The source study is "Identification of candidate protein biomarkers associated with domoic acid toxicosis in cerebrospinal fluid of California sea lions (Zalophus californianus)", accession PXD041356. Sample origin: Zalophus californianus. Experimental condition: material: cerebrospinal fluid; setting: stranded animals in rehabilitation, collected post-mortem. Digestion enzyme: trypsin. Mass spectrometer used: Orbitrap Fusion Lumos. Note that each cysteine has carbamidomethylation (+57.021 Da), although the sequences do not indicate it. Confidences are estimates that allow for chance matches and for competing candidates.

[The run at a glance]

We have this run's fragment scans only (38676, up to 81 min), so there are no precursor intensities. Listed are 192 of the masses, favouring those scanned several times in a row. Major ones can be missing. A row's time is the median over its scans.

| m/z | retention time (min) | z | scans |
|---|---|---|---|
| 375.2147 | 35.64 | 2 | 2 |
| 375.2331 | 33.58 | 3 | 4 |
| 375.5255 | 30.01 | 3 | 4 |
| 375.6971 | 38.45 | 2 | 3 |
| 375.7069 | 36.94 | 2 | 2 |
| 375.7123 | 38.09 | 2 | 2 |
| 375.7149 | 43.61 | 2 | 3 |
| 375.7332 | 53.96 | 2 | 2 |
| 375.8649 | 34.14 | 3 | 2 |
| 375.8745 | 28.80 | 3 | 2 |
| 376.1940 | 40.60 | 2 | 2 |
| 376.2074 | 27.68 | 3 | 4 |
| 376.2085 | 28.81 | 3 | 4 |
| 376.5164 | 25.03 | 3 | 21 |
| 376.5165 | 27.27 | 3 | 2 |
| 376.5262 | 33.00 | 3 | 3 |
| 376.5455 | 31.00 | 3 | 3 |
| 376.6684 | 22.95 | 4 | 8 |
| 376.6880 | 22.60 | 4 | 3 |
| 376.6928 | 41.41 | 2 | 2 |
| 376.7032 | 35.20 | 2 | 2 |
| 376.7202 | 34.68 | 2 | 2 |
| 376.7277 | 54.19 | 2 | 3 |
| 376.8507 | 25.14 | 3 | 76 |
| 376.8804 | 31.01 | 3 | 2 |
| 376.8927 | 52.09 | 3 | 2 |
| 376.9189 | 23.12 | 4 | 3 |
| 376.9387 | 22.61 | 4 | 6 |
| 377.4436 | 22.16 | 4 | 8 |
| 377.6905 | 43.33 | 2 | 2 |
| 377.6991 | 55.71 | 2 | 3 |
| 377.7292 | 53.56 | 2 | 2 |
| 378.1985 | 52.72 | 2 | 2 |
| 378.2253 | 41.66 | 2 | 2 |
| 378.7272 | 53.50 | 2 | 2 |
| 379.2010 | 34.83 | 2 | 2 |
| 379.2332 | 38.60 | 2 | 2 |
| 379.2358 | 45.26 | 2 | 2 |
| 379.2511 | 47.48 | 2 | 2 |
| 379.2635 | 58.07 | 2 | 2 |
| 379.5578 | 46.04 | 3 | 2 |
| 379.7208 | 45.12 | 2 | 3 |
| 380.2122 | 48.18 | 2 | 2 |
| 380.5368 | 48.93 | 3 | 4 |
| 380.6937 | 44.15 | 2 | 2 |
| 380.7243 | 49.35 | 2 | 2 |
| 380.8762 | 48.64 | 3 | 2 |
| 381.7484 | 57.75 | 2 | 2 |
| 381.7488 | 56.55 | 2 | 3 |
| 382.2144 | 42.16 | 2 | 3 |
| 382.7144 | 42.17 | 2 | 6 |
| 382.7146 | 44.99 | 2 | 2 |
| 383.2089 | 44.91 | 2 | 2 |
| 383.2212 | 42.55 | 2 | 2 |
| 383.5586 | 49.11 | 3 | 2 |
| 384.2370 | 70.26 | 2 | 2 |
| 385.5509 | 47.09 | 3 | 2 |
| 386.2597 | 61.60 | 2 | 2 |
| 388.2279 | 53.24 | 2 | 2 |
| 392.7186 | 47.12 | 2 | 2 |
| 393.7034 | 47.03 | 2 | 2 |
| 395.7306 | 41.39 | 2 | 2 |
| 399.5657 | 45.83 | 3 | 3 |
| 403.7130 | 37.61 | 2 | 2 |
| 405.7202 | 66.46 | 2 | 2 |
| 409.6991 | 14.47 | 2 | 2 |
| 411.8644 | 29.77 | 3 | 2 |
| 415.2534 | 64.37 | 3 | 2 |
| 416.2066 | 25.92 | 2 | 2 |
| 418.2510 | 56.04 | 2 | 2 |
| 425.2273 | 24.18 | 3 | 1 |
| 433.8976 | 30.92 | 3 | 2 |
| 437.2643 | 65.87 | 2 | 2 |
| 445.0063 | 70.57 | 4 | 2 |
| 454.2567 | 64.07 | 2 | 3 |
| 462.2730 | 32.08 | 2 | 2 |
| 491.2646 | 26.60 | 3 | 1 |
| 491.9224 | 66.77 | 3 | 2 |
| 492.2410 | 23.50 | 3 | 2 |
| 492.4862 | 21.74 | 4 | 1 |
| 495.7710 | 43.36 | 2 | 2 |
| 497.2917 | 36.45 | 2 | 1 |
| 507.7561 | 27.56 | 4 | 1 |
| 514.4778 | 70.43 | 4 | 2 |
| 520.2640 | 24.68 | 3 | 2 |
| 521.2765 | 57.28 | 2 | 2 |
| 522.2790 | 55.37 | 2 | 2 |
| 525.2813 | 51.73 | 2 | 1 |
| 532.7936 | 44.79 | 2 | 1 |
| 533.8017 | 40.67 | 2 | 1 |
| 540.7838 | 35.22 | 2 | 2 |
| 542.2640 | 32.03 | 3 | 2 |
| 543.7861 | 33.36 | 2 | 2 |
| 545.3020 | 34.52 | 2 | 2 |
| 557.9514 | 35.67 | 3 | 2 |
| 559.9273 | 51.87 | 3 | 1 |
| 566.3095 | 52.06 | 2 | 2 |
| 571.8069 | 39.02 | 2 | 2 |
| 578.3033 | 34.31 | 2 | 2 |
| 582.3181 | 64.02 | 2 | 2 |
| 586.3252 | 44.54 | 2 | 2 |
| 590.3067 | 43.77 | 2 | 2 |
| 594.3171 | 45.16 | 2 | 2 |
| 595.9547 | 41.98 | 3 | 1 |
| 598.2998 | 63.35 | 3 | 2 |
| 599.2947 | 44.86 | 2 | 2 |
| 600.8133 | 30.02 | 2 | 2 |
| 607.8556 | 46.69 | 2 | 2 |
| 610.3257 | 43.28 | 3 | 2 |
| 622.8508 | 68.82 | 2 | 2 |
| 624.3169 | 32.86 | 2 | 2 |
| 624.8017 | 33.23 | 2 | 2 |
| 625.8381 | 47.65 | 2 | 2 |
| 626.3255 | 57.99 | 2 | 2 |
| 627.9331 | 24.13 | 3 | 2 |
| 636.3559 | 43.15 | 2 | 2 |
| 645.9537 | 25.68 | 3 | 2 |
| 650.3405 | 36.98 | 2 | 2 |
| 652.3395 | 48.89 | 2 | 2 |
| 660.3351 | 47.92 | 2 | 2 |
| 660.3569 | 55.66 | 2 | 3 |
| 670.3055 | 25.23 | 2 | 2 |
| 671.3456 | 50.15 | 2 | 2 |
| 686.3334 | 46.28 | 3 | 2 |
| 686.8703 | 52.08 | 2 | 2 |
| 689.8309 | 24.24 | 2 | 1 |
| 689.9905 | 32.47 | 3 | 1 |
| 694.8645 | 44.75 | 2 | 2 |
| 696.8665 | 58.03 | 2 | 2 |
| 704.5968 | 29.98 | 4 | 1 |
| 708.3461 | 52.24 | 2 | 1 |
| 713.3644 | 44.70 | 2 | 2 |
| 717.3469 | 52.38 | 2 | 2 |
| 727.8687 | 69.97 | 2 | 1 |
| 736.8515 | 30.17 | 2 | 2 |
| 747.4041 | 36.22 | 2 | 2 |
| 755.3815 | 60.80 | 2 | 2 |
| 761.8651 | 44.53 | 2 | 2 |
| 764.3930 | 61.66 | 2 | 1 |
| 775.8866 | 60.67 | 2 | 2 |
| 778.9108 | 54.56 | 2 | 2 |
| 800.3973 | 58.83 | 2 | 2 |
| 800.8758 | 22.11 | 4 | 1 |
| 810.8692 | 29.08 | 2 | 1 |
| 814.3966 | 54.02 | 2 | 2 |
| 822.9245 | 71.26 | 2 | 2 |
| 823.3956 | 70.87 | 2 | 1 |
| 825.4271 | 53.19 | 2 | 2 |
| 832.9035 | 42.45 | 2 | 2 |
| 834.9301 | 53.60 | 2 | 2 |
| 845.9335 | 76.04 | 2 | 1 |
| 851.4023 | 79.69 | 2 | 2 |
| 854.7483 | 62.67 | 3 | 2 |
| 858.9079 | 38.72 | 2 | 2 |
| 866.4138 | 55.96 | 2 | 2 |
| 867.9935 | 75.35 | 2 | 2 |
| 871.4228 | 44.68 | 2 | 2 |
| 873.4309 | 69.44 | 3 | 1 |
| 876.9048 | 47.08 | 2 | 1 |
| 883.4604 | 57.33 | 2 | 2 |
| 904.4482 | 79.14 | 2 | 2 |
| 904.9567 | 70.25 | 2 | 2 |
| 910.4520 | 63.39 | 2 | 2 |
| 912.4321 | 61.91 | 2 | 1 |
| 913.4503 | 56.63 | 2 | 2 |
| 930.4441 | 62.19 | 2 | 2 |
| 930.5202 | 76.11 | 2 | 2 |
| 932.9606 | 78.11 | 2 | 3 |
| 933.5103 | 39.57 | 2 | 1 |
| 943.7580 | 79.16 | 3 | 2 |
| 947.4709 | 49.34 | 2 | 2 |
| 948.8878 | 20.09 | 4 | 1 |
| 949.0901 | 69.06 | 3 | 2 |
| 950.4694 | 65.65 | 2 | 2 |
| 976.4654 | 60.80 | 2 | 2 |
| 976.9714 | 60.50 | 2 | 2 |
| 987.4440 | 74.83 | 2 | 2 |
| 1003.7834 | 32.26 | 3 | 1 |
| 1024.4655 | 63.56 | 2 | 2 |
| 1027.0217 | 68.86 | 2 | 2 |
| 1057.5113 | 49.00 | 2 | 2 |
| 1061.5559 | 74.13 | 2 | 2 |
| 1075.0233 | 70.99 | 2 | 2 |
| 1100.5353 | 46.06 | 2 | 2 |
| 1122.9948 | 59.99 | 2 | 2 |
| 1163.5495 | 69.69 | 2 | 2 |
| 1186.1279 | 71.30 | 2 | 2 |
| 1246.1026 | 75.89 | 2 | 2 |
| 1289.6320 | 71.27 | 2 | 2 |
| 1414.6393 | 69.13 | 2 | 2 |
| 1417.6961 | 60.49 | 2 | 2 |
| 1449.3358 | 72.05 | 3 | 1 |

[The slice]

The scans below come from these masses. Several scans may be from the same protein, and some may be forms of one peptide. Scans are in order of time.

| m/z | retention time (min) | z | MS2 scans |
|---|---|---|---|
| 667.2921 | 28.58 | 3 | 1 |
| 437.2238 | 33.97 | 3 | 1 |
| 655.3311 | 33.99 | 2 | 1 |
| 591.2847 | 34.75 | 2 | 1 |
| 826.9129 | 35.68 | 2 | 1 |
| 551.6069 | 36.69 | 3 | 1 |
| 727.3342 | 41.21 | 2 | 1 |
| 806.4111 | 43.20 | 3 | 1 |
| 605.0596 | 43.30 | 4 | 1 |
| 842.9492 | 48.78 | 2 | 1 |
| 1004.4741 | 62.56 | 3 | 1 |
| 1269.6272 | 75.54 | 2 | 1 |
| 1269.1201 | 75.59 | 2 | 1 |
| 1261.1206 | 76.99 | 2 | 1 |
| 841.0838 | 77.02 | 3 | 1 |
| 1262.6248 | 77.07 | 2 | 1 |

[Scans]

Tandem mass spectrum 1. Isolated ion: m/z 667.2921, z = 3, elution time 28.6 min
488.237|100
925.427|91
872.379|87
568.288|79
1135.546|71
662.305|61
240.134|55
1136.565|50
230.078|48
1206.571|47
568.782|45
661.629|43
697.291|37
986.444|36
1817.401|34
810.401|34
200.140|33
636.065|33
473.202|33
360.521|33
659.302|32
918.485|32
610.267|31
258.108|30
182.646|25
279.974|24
Sequence: none found

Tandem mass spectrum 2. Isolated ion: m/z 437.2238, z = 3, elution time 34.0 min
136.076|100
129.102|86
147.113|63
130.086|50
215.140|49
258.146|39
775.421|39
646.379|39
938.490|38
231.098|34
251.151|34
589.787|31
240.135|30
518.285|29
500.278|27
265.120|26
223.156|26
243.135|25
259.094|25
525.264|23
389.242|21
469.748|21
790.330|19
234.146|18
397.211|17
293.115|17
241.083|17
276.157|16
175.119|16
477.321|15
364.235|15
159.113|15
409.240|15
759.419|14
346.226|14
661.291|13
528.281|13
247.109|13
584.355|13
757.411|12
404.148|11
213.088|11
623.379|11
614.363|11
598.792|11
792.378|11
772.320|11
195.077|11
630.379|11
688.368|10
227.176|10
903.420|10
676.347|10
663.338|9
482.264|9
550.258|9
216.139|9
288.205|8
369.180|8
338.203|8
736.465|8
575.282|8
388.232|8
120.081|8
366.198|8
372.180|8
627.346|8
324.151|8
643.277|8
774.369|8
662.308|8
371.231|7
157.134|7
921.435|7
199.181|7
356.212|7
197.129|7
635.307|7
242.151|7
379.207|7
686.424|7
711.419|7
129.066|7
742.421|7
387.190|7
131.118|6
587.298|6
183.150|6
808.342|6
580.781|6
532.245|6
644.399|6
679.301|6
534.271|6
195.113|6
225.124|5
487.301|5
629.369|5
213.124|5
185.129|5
Sequence: IEEYEKELEK (prob. 0.99)
Source protein: ATP synthase peripheral stalk subunit d, mitochondrial (ATP5PD, A0A6J2FN15)
Annotated peaks:
129.102: y1-H2O
130.086: y1-NH3
136.076: immonium Y
147.113: y1
215.140: a2
225.124: b2-H2O
231.098: internal EE-CO
241.083: internal EE-H2O
243.135: b2
258.146: y2-H2O
259.094: internal EE
265.120: internal EY-CO
276.157: y2
293.115: internal EY
369.180: internal EKE-H2O
371.231: y3-H2O
372.180: b3
379.207: y6-H2O++
387.190: internal EKE
389.242: y3
469.748: y7++
500.278: y4-H2O
518.285: y4
525.264: y8-H2O++
534.271: y8++
550.258: internal EYEK
589.787: y9-H2O++
598.792: y9++
646.379: y5
757.411: y6-H2O
774.369: b6-H2O
775.421: y6
792.378: b6
903.420: b7-H2O
921.435: b7
938.490: y7

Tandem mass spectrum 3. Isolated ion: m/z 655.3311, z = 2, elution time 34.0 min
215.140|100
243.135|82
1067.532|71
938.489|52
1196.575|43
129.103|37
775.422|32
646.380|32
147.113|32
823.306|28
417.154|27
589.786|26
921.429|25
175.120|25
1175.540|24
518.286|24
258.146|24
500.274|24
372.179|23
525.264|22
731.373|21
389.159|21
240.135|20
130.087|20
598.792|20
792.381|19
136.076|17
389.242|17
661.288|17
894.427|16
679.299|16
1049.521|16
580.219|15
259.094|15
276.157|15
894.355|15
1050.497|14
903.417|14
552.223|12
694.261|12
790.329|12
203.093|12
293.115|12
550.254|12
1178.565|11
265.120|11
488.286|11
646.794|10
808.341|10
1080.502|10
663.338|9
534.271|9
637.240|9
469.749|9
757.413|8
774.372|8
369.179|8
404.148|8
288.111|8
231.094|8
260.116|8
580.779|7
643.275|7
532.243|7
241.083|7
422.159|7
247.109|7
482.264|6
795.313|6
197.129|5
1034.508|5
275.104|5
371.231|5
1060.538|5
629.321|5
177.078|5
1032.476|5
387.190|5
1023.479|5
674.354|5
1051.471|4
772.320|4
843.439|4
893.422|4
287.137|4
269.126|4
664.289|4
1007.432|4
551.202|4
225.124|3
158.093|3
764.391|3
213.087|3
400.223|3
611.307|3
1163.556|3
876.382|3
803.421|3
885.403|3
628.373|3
Same neutral mass as scan 2, in a different charge state and at about the same time. Recurring here: that scan's y3, y4, y5, y6, y7, y7++, y8++ and y9++.
Sequence: IEEYEKELEK (prob. 0.99)
Source protein: ATP synthase peripheral stalk subunit d, mitochondrial (ATP5PD, A0A6J2FN15)
Annotated peaks:
129.103: y1-H2O
130.087: y1-NH3
136.076: immonium Y
147.113: y1
215.140: a2
225.124: b2-H2O
241.083: internal EE-H2O
243.135: b2
258.146: y2-H2O
259.094: internal EE
265.120: internal EY-CO
275.104: internal EY-H2O
276.157: y2
293.115: internal EY
369.179: internal EKE-H2O
371.231: y3-H2O
372.179: b3
387.190: internal EKE
389.242: y3
404.148: internal EEY-H2O
422.159: internal EEY
469.749: y7++
500.274: y4-H2O
518.286: y4
525.264: y8-H2O++
534.271: y8++
550.254: internal EYEK
551.202: internal EEYE
589.786: y9-H2O++
598.792: y9++
628.373: y5-H2O
646.380: y5
664.289: b5
757.413: y6-H2O
764.391: a6
774.372: b6-H2O
775.422: y6
792.381: b6
903.417: b7-H2O
921.429: b7
938.489: y7
1034.508: b8
1049.521: y8-H2O
1050.497: y8-NH3
1067.532: y8
1163.556: b9
1178.565: y9-H2O
1196.575: y9

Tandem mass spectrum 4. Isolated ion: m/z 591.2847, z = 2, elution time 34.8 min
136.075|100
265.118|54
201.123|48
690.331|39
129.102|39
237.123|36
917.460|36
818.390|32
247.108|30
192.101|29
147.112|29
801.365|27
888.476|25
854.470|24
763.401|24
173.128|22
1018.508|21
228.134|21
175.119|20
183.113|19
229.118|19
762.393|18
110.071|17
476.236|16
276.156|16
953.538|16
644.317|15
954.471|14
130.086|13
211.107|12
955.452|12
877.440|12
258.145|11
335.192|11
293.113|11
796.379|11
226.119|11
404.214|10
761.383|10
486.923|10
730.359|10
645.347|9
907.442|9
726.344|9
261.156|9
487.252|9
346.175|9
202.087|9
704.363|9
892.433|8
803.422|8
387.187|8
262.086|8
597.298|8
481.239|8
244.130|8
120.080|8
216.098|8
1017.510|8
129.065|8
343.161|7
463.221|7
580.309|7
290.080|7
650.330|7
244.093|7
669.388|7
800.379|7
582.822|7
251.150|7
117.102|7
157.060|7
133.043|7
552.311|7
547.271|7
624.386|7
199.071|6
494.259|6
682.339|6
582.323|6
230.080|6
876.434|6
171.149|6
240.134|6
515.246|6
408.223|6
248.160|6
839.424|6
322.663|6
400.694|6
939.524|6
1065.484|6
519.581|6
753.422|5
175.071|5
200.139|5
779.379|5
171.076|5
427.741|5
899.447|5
Sequence: YTVQVDAEEK (prob. 0.90)
Source protein: ATP synthase peripheral stalk subunit d, mitochondrial (ATP5PD, A0A6J2FN15)
Annotated peaks:
129.102: y1-H2O
130.086: y1-NH3
136.075: immonium Y
147.112: y1
237.123: a2
247.108: b2-H2O
258.145: y2-H2O
265.118: b2
276.156: y2
343.161: internal QVD
346.175: b3-H2O
387.187: y3-H2O
400.694: y7-H2O++
476.236: y4
690.331: y6
800.379: y7-H2O
801.365: y7-NH3
818.390: y7
899.447: y8-H2O
917.460: y8
1018.508: y9

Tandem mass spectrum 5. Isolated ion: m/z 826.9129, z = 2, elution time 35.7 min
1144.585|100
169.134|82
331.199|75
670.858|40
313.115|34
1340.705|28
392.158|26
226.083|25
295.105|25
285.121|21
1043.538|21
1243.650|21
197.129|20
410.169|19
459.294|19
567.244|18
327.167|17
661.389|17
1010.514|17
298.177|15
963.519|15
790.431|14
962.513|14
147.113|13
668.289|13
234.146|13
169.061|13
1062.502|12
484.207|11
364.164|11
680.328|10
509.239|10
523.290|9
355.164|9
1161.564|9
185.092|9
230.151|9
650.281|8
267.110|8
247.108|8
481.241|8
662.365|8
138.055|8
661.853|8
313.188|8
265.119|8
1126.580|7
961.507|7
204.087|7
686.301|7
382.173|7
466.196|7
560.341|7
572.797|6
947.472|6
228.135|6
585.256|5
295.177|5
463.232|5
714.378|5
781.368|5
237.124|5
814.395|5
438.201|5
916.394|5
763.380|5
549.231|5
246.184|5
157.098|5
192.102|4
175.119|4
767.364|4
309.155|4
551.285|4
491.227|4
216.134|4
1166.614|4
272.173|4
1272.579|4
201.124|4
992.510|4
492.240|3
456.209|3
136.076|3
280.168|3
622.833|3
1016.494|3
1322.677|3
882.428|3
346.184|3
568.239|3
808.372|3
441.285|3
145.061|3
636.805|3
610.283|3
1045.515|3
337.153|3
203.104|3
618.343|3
Against scan 4, the neutral mass is about 471.26 Da heavier. Shared peaks include scan 4's b2 and y1. Shifted by that mass: that scan's y4 to 947.472 (y8 here), y6 to 1161.564 (y10 here).
Sequence: YTVQVDAEEKEDVK (prob. 0.90)
Source protein: ATP synthase peripheral stalk subunit d, mitochondrial (ATP5PD, A0A6J2FN15)
Annotated peaks:
136.076: immonium Y
147.113: y1
237.124: a2
246.184: y2
247.108: b2-H2O
265.119: b2
492.240: b4
618.343: y5
636.805: y11-NH3++
947.472: y8
1062.502: y9
1161.564: y10
1272.579: y11-NH3

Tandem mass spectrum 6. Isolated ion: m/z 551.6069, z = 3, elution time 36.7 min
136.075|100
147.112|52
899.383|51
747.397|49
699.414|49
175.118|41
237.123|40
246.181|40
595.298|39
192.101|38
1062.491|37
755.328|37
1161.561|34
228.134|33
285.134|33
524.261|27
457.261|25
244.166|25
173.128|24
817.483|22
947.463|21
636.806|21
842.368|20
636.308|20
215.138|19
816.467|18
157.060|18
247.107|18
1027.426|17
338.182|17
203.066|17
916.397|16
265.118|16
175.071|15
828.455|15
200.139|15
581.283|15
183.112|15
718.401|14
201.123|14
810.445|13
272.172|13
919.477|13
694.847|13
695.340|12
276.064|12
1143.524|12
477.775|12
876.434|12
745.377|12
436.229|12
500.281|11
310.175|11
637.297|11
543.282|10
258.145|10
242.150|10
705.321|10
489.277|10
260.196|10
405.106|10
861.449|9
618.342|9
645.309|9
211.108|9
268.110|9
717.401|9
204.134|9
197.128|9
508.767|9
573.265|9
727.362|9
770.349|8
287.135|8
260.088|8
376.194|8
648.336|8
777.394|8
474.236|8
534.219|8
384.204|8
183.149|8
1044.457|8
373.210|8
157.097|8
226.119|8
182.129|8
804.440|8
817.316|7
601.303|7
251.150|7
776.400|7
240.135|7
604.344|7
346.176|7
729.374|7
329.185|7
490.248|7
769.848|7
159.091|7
The same neutral mass as scan 5, in a different charge state. The peaks in common include scan 5's b2, y1, y2, y5, y8, y9 and y10.
Sequence: YTVQVDAEEKEDVK (prob. 0.99)
Source protein: ATP synthase peripheral stalk subunit d, mitochondrial (ATP5PD, A0A6J2FN15)
Annotated peaks:
136.075: immonium Y
147.112: y1
237.123: a2
246.181: y2
247.107: b2-H2O
265.118: b2
346.176: b3-H2O
474.236: y8++
490.248: y4
581.283: y10++
618.342: y5
636.308: y11-H2O++
636.806: y11-NH3++
645.309: y11++
694.847: y12++
729.374: y6-H2O
745.377: y13++
747.397: y6
876.434: y7
947.463: y8
1062.491: y9
1161.561: y10

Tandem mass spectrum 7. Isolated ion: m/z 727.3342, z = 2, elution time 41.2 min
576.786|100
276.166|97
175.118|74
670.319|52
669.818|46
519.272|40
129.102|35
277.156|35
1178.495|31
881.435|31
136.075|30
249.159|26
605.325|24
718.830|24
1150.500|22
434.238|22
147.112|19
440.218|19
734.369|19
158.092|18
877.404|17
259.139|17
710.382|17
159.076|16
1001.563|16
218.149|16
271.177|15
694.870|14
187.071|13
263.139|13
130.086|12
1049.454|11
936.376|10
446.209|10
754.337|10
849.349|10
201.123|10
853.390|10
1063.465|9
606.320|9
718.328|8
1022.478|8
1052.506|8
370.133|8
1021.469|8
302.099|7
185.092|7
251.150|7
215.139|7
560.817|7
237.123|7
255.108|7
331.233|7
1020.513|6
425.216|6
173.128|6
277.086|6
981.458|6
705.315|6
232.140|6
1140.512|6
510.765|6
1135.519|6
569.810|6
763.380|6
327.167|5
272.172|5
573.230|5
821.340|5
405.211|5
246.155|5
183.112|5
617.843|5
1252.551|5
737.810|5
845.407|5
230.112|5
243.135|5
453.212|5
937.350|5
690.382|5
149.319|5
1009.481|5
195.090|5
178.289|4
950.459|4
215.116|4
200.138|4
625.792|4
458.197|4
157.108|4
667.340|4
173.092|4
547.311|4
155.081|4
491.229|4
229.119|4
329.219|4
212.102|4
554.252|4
Sequence: DADDRFESLETR (prob. 0.99)
Source protein: Aspartyl/asparaginyl beta-hydroxylase (ASPH, A0A6J2AZB4)
Annotated peaks:
157.108: y1-H2O
158.092: y1-NH3
159.076: a2
173.128: internal SL-CO
175.118: y1
183.112: internal SL-H2O
187.071: b2
201.123: internal SL
215.139: internal LE-CO
243.135: internal LE
259.139: y2-NH3
276.166: y2
302.099: b3
405.211: y3
458.197: internal ADDR
510.765: y8-NH3++
519.272: y8++
573.230: b5
576.786: y9++
605.325: y5
625.792: y10-NH3++
669.818: y11++
670.319: y11++ isotope
718.328: precursor-H2O++
734.369: y6
881.435: y7
936.376: b8
1020.513: y8-NH3
1049.454: b9
1150.500: a10
1178.495: b10

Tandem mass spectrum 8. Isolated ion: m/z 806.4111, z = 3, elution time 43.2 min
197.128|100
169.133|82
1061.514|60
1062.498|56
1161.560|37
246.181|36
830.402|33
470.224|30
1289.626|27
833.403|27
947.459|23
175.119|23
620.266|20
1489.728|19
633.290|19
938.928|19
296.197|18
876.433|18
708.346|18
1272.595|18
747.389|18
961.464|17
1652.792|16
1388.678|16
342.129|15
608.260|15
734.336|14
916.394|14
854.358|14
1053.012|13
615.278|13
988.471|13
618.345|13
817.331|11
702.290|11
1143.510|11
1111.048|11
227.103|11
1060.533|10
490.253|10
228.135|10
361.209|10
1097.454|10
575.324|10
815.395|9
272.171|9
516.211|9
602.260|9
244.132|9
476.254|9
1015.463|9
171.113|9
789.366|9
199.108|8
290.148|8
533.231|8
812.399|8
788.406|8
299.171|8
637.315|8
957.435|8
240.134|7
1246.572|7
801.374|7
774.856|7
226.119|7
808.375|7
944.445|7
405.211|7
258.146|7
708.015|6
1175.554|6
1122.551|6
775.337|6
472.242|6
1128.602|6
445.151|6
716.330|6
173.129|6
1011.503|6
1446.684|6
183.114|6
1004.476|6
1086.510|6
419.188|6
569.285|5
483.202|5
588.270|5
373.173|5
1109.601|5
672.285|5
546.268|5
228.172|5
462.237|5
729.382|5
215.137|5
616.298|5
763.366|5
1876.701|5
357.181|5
Against scan 5, the neutral mass is about 764.40 Da heavier. The peaks in common include that scan's y2, y5, y8, y9 and y10.
Sequence: VPVPEDKYTVQVDAEEKEDVK (prob. 0.99)
Source protein: ATP synthase peripheral stalk subunit d, mitochondrial (ATP5PD, A0A6J2FN15)
Annotated peaks:
169.133: a2
197.128: b2
199.108: internal PE-CO
227.103: internal PE
228.135: internal VQ
228.172: y2-H2O
240.134: internal EK-H2O
246.181: y2
258.146: internal EK
296.197: b3
342.129: internal PED
361.209: y3
373.173: internal EDK
470.224: internal PEDK
472.242: y4-H2O
490.253: y4
618.345: y5
633.290: internal PEDKY
637.315: b6
708.015: y18+++
729.382: y6-H2O
734.336: internal PEDKYT
747.389: y6
876.433: y7
947.459: y8
1004.476: y17-NH3++
1011.503: b9-H2O
1053.012: y18-NH3++
1061.514: y18++
1062.498: y9
1086.510: b19++
1111.048: y19++
1128.602: b10
1161.560: y10
1272.595: y11-NH3
1289.626: y11
1388.678: y12
1489.728: y13
1652.792: y14

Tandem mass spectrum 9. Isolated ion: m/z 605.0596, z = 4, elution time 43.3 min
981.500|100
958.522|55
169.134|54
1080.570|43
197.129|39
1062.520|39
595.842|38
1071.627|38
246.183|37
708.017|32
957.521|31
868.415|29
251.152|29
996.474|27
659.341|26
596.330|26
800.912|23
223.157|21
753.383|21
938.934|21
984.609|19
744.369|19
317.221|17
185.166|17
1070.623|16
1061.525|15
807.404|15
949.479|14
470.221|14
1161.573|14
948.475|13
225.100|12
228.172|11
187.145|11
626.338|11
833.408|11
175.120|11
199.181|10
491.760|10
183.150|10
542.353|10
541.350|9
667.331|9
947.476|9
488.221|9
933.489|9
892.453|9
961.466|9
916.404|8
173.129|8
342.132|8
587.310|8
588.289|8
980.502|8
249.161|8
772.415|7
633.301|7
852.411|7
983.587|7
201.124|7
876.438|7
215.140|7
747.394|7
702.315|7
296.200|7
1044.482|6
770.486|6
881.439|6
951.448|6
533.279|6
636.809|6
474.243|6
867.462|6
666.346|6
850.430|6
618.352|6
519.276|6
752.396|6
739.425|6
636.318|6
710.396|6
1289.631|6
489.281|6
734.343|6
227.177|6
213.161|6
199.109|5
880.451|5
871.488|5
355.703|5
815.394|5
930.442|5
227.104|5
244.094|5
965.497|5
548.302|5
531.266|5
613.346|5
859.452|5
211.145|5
The same neutral mass as scan 8, in a different charge state and at about the same time. Recurring here: scan 8's y5, y6, y7, y8, y10, y11, y18++ and y18+++.
Sequence: VPVPEDKYTVQVDAEEKEDVK (prob. 0.99)
Source protein: ATP synthase peripheral stalk subunit d, mitochondrial (ATP5PD, A0A6J2FN15)
Annotated peaks:
169.134: a2
197.129: b2
228.172: y2-H2O
246.183: y2
296.200: b3
474.243: y8++
531.266: y18++++
618.352: y5
636.318: y11-H2O++
636.809: y11-NH3++
708.017: y18+++
747.394: y6
876.438: y7
930.442: y8-NH3
947.476: y8
948.475: y16++
1044.482: y9-H2O
1061.525: y18++
1161.573: y10
1289.631: y11

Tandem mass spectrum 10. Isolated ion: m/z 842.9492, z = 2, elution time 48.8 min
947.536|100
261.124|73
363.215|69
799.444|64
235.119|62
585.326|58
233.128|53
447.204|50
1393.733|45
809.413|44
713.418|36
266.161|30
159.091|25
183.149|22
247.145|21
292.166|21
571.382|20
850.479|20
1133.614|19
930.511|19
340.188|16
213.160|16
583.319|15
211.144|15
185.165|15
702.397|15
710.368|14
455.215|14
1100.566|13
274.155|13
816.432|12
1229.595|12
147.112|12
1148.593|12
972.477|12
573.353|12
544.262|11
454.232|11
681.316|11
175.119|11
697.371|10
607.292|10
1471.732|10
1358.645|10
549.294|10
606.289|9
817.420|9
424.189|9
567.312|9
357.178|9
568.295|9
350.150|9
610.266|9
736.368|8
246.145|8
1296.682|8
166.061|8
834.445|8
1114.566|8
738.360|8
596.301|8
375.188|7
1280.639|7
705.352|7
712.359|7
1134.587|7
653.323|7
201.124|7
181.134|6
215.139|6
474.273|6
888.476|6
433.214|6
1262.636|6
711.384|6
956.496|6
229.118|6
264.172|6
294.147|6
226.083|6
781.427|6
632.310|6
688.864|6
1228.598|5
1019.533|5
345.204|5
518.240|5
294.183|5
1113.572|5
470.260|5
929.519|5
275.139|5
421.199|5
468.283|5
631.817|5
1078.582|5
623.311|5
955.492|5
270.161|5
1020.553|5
Sequence: KYPYWPHKPIENL (prob. 0.99)
Source protein: ATP synthase peripheral stalk subunit d, mitochondrial (ATP5PD, A0A6J2FN15)
Annotated peaks:
159.091: immonium W
229.118: y2-NH3
246.145: y2
264.172: a2
274.155: b2-H2O
275.139: b2-NH3
292.166: b2
340.188: internal PIE
357.178: y3-H2O
363.215: internal PHK
375.188: y3
421.199: internal WPH
424.189: internal YPY
447.204: internal PYW
454.232: internal PIEN
468.283: internal KPIE
470.260: y4-H2O
474.273: y8++
549.294: internal WPHK
567.312: y9++
568.295: y5-NH3
573.353: internal PHKPI
585.326: y5
610.266: internal YPYW
681.316: internal PYWPH
688.864: y11-NH3++
697.371: y11++
702.397: internal PHKPIE
710.368: a5
711.384: b11-H2O++
713.418: y6
738.360: b5
809.413: internal PYWPHK
834.445: precursor-NH3++
850.479: y7
929.519: y8-H2O
930.511: y8-NH3
947.536: y8
972.477: b7
1100.566: b8
1133.614: y9
1296.682: y10
1393.733: y11

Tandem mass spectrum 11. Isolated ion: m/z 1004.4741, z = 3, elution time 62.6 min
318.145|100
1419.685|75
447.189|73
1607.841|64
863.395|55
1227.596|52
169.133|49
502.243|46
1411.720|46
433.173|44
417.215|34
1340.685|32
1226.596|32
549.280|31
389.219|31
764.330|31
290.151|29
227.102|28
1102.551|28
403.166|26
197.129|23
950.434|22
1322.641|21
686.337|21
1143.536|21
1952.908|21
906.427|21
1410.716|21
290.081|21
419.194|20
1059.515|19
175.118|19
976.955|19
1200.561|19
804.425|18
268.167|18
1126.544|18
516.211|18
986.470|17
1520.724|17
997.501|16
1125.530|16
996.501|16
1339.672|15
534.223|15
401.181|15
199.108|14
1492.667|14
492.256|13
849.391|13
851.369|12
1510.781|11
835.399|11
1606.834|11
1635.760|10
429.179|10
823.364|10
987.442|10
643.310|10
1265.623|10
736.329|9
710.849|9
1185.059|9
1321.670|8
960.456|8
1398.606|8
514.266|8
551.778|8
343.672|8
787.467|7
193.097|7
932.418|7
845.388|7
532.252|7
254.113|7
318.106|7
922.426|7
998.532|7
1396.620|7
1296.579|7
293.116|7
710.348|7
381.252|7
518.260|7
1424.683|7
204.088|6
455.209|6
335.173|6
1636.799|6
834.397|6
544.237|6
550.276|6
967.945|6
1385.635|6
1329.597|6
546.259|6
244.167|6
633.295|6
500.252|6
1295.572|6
Sequence: PVPGYEPGYVPGYDTPGYVPGYHGPGYR (prob. 0.99)
Source protein: Contactin-associated protein 1 (CNTNAP1, A0A6J2FMK0)
Annotated peaks:
169.133: a2
175.118: y1
197.129: b2
318.145: internal PGY
343.672: y6++
417.215: internal VPGY
419.194: internal TPGY
433.173: internal PGYD
447.189: internal PGYE
492.256: y4
502.243: y9++
514.266: b5
532.252: y5-NH3
534.223: internal PGYDT
549.280: y5
551.778: y10++
643.310: b6
686.337: y6
710.348: y13++
710.849: y13++ isotope
849.391: y7
906.427: y8
960.456: b9
967.945: y18-H2O++
976.955: y18++
1059.515: b10
1102.551: y10
1185.059: y22++
1265.623: y11
1322.641: y12
1419.685: y13
1520.724: y14
1635.760: y15
1952.908: y18

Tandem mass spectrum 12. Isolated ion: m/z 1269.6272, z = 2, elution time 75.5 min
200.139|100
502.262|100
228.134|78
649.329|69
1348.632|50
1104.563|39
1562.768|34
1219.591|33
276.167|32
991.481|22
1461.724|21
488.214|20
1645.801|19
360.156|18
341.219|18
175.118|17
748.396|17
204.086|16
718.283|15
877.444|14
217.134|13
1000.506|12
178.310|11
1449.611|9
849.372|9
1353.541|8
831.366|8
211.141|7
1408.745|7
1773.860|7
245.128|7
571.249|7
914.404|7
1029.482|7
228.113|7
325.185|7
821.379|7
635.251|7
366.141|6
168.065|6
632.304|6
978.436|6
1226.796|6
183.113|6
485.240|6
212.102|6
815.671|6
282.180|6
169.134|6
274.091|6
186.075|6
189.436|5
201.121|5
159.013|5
Sequence: NIIPFDQM(+15.99)TIEDLNEVFPETR at M+1 (prob. 0.80); NIIP(+15.99)FDQMTIEDLNEVFPETR at M+1 (prob. 0.15)
The peaks do not settle the modification site.
Source protein: ATP synthase peripheral stalk subunit d, mitochondrial (ATP5PD, A0A6J2FN15)
Annotated peaks (top candidate):
175.118: y1
200.139: a2
217.134: internal PF-CO
228.134: b2
245.128: internal PF
276.167: y2
341.219: b3
360.156: internal PFD
485.240: y4-NH3
488.214: internal PFDQ
502.262: y4
632.304: y5-NH3
635.251: internal PFDQM(+15.99)
649.329: y5
748.396: y6
877.444: y7
991.481: y8
1104.563: y9
1219.591: y10
1348.632: y11
1461.724: y12
1562.768: y13
1645.801: y14-CH4SO
1773.860: y15-CH4SO

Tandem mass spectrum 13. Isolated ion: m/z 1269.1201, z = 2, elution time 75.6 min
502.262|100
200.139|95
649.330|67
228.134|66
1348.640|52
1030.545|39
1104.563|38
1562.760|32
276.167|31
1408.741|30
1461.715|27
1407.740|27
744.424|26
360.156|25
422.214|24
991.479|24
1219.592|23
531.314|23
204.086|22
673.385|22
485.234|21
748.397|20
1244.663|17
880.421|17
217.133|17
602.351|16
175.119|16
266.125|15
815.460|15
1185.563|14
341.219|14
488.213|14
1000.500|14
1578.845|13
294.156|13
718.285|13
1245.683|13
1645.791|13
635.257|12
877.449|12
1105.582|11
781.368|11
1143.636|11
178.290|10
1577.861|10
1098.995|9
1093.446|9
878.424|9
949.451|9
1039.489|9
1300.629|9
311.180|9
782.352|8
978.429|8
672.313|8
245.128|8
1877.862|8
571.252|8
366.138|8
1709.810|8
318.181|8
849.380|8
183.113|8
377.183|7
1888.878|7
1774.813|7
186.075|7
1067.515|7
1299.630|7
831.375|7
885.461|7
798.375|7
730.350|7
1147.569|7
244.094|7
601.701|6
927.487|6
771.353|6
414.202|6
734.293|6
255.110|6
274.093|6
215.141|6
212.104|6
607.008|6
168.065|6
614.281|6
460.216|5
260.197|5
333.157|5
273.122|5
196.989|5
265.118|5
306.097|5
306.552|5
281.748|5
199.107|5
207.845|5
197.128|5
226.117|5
Sequence: NIIPFDQM(+15.99)TIEDLNEVFPETR (prob. 0.99)
Source protein: ATP synthase peripheral stalk subunit d, mitochondrial (ATP5PD, A0A6J2FN15)
Annotated peaks:
175.119: y1
197.128: internal TI-H2O
200.139: a2
215.141: internal TI
217.133: internal PF-CO
228.134: b2
244.094: internal DQ
245.128: internal PF
276.167: y2
341.219: b3
360.156: internal PFD
485.234: y4-NH3
488.213: internal PFDQ
502.262: y4
649.330: y5
748.397: y6
877.449: y7
991.479: y8
1098.995: y18++
1104.563: y9
1219.592: y10
1300.629: b11-H2O
1348.640: y11
1461.715: y12
1562.760: y13
1709.810: y14
1888.878: b16
Likely also present: GVHQPFDVSAFNASYSDSGLFGIYTISQAAAAGDVIK [z=3] - y2 260.197, b3 294.156, b4 422.214, y5 531.314, y6 602.351, y7 673.385, y8 744.424, y9 815.460, y11 1030.545, y12 1143.636, b11 1185.563, y14 1407.740, y16 1577.861

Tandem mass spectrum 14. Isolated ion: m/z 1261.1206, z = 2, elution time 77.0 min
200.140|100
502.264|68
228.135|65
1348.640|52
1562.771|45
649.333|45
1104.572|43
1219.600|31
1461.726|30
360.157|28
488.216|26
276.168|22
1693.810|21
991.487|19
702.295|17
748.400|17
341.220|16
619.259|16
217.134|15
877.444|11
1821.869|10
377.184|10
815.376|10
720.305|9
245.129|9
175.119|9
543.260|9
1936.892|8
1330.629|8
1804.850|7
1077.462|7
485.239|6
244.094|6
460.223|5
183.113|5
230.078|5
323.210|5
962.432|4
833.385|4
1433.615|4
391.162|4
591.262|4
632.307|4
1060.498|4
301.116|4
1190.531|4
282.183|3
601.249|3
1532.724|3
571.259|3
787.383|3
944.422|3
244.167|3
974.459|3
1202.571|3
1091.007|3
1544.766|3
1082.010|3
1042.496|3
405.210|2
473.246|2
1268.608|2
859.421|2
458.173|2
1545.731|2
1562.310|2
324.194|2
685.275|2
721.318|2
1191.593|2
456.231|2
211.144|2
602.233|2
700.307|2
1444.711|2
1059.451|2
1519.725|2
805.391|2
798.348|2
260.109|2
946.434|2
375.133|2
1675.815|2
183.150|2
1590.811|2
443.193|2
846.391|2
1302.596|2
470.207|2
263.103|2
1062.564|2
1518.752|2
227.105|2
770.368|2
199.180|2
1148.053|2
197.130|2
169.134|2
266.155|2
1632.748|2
Against scan 13, the neutral mass is about 16.00 Da lighter. Recurring here: that scan's y6, y7, y8, y9, y10, y11, y12 and y13. Shifted by that mass, divided by the ion's charge: that scan's y14 to 1693.810, y18++ to 1091.007.
Sequence: NIIPFDQMTIEDLNEVFPETR (prob. 0.99)
Source protein: ATP synthase peripheral stalk subunit d, mitochondrial (ATP5PD, A0A6J2FN15)
Annotated peaks:
175.119: y1
183.150: internal IP-CO
200.140: a2
211.144: internal IP
217.134: internal PF-CO
227.105: internal PE
228.135: b2
244.094: internal DQ
245.129: internal PF
260.109: internal QM
263.103: internal FD
276.168: y2
323.210: b3-H2O
324.194: b3-NH3
341.220: b3
360.157: internal PFD
375.133: internal DQM
391.162: internal FDQ
405.210: y3
485.239: y4-NH3
488.216: internal PFDQ
502.264: y4
619.259: internal PFDQM
632.307: y5-NH3
649.333: y5
720.305: internal PFDQMT
748.400: y6
877.444: y7
974.459: y8-NH3
991.487: y8
1042.496: y17++
1082.010: y18-H2O++
1091.007: y18++
1104.572: y9
1202.571: y10-NH3
1219.600: y10
1330.629: y11-H2O
1348.640: y11
1444.711: y12-NH3
1461.726: y12
1544.766: y13-H2O
1562.771: y13
1675.815: y14-H2O
1693.810: y14
1804.850: y15-NH3
1821.869: y15
1936.892: y16

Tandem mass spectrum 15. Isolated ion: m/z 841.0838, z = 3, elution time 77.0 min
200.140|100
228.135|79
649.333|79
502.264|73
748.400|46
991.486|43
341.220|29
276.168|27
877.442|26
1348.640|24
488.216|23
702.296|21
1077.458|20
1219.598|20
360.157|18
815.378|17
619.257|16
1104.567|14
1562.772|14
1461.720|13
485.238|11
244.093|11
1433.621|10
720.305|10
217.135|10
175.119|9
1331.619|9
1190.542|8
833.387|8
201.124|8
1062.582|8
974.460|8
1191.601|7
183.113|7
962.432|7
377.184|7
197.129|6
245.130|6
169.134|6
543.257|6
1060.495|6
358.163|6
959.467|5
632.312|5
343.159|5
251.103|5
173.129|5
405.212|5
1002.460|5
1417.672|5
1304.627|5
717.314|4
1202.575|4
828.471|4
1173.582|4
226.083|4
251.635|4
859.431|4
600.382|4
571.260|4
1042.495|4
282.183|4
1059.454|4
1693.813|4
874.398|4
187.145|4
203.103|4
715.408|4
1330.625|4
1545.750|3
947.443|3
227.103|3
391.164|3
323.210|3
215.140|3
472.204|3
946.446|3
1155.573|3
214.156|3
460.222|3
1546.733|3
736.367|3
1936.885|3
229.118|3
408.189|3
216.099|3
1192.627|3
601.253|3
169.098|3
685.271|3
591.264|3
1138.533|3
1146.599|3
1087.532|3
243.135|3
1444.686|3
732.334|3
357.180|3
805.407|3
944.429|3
The same neutral mass as scan 14, at another charge and at about the same time. The peaks in common include that scan's y9, y10, y11, y12, y13, y14, y16 and y17++.
Sequence: NIIPFDQMTIEDLNEVFPETR (prob. 0.99)
Source protein: ATP synthase peripheral stalk subunit d, mitochondrial (ATP5PD, A0A6J2FN15)
Annotated peaks:
175.119: y1
187.145: internal TI-CO
197.129: internal TI-H2O
200.140: a2
201.124: internal DL-CO
215.140: internal TI
216.099: internal DQ-CO
217.135: internal PF-CO
227.103: internal PE
228.135: b2
229.118: internal DL
243.135: internal IE
244.093: internal DQ
245.130: internal PF
251.635: y4++
276.168: y2
323.210: b3-H2O
341.220: b3
343.159: internal DLN
357.180: internal LNE
358.163: internal IED
360.157: internal PFD
391.164: internal FDQ
405.212: y3
472.204: internal EDLN
485.238: y4-NH3
488.216: internal PFDQ
502.264: y4
619.257: internal PFDQM
632.312: y5-NH3
649.333: y5
720.305: internal PFDQMT
748.400: y6
859.431: y7-H2O
877.442: y7
959.467: b8
974.460: y8-NH3
991.486: y8
1042.495: y17++
1104.567: y9
1202.575: y10-NH3
1219.598: y10
1330.625: y11-H2O
1331.619: y11-NH3
1348.640: y11
1417.672: b12
1444.686: y12-NH3
1461.720: y12
1545.750: y13-NH3
1562.772: y13
1693.813: y14
1936.885: y16

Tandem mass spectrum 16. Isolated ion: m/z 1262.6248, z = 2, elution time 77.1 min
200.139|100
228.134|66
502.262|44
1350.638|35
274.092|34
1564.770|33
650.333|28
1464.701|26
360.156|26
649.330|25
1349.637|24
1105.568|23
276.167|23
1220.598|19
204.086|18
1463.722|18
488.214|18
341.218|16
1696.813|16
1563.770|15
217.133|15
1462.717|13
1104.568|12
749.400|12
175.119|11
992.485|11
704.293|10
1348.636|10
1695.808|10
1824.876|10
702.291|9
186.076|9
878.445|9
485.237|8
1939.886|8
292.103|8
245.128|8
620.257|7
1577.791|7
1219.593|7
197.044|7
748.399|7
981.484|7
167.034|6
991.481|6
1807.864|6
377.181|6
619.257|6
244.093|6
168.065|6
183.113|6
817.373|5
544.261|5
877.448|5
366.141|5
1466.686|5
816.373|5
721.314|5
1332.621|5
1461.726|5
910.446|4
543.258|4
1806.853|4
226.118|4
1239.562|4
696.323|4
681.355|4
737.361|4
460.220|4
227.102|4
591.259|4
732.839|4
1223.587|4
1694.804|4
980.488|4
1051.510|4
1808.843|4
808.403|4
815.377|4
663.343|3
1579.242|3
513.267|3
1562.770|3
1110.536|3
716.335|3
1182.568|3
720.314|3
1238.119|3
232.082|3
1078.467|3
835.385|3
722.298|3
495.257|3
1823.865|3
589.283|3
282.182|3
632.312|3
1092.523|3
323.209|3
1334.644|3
Sequence: NIIPFDQMTIEDLNEVFPETR at M+3 (prob. 0.95)
Source protein: ATP synthase peripheral stalk subunit d, mitochondrial (ATP5PD, A0A6J2FN15)
Annotated peaks:
175.119: y1
200.139: a2
228.134: b2
276.167: y2
323.209: b3-H2O
341.218: b3
360.156: internal PFD
485.237: y4-NH3
488.214: internal PFDQ
502.262: y4
619.257: internal PFDQM
620.257: internal PFDQM isotope
649.330: y5
650.333: y5 isotope
748.399: y6
749.400: y6 isotope
877.448: y7
878.445: y7 isotope
991.481: y8
992.485: y8 isotope
1104.568: y9
1105.568: y9 isotope
1219.593: y10
1220.598: y10 isotope
1348.636: y11
1349.637: y11 isotope
1350.638: y11 2nd isotope
1461.726: y12
1562.770: y13
1563.770: y13 isotope
1564.770: y13 2nd isotope

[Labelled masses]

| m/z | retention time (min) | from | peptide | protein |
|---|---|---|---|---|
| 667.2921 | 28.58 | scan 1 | unassigned | - |
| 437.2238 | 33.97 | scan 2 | IEEYEKELEK | ATP5PD |
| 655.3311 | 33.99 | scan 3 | IEEYEKELEK | ATP5PD |
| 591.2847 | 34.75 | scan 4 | YTVQVDAEEK | ATP5PD |
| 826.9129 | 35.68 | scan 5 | YTVQVDAEEKEDVK | ATP5PD |
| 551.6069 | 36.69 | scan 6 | YTVQVDAEEKEDVK | ATP5PD |
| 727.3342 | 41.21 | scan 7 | DADDRFESLETR | ASPH |
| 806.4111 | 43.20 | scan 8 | VPVPEDKYTVQVDAEEKEDVK | ATP5PD |
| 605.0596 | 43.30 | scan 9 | VPVPEDKYTVQVDAEEKEDVK | ATP5PD |
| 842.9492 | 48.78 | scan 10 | KYPYWPHKPIENL | ATP5PD |
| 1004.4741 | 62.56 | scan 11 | PVPGYEPGYVPGYDTPGYVPGYHGPGYR | CNTNAP1 |
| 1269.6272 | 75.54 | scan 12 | NIIPFDQM(+15.99)TIEDLNEVFPETR at M+1 (site uncertain) | ATP5PD |
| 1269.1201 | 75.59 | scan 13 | NIIPFDQM(+15.99)TIEDLNEVFPETR | ATP5PD |
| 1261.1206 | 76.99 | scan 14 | NIIPFDQMTIEDLNEVFPETR | ATP5PD |
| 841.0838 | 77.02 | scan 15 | NIIPFDQMTIEDLNEVFPETR | ATP5PD |
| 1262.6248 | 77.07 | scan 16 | NIIPFDQMTIEDLNEVFPETR at M+3 | ATP5PD |

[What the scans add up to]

- Scans 2, 3, 4, 5, 6, 8, 9, 10, 12, 13, 14, 15 and 16: 6 peptides of ATP synthase peripheral stalk subunit d, mitochondrial (ATP5PD, A0A6J2FN15). These scans cover residues 79-99, 112-121, 124-144 and 149-161 of its 161 residues.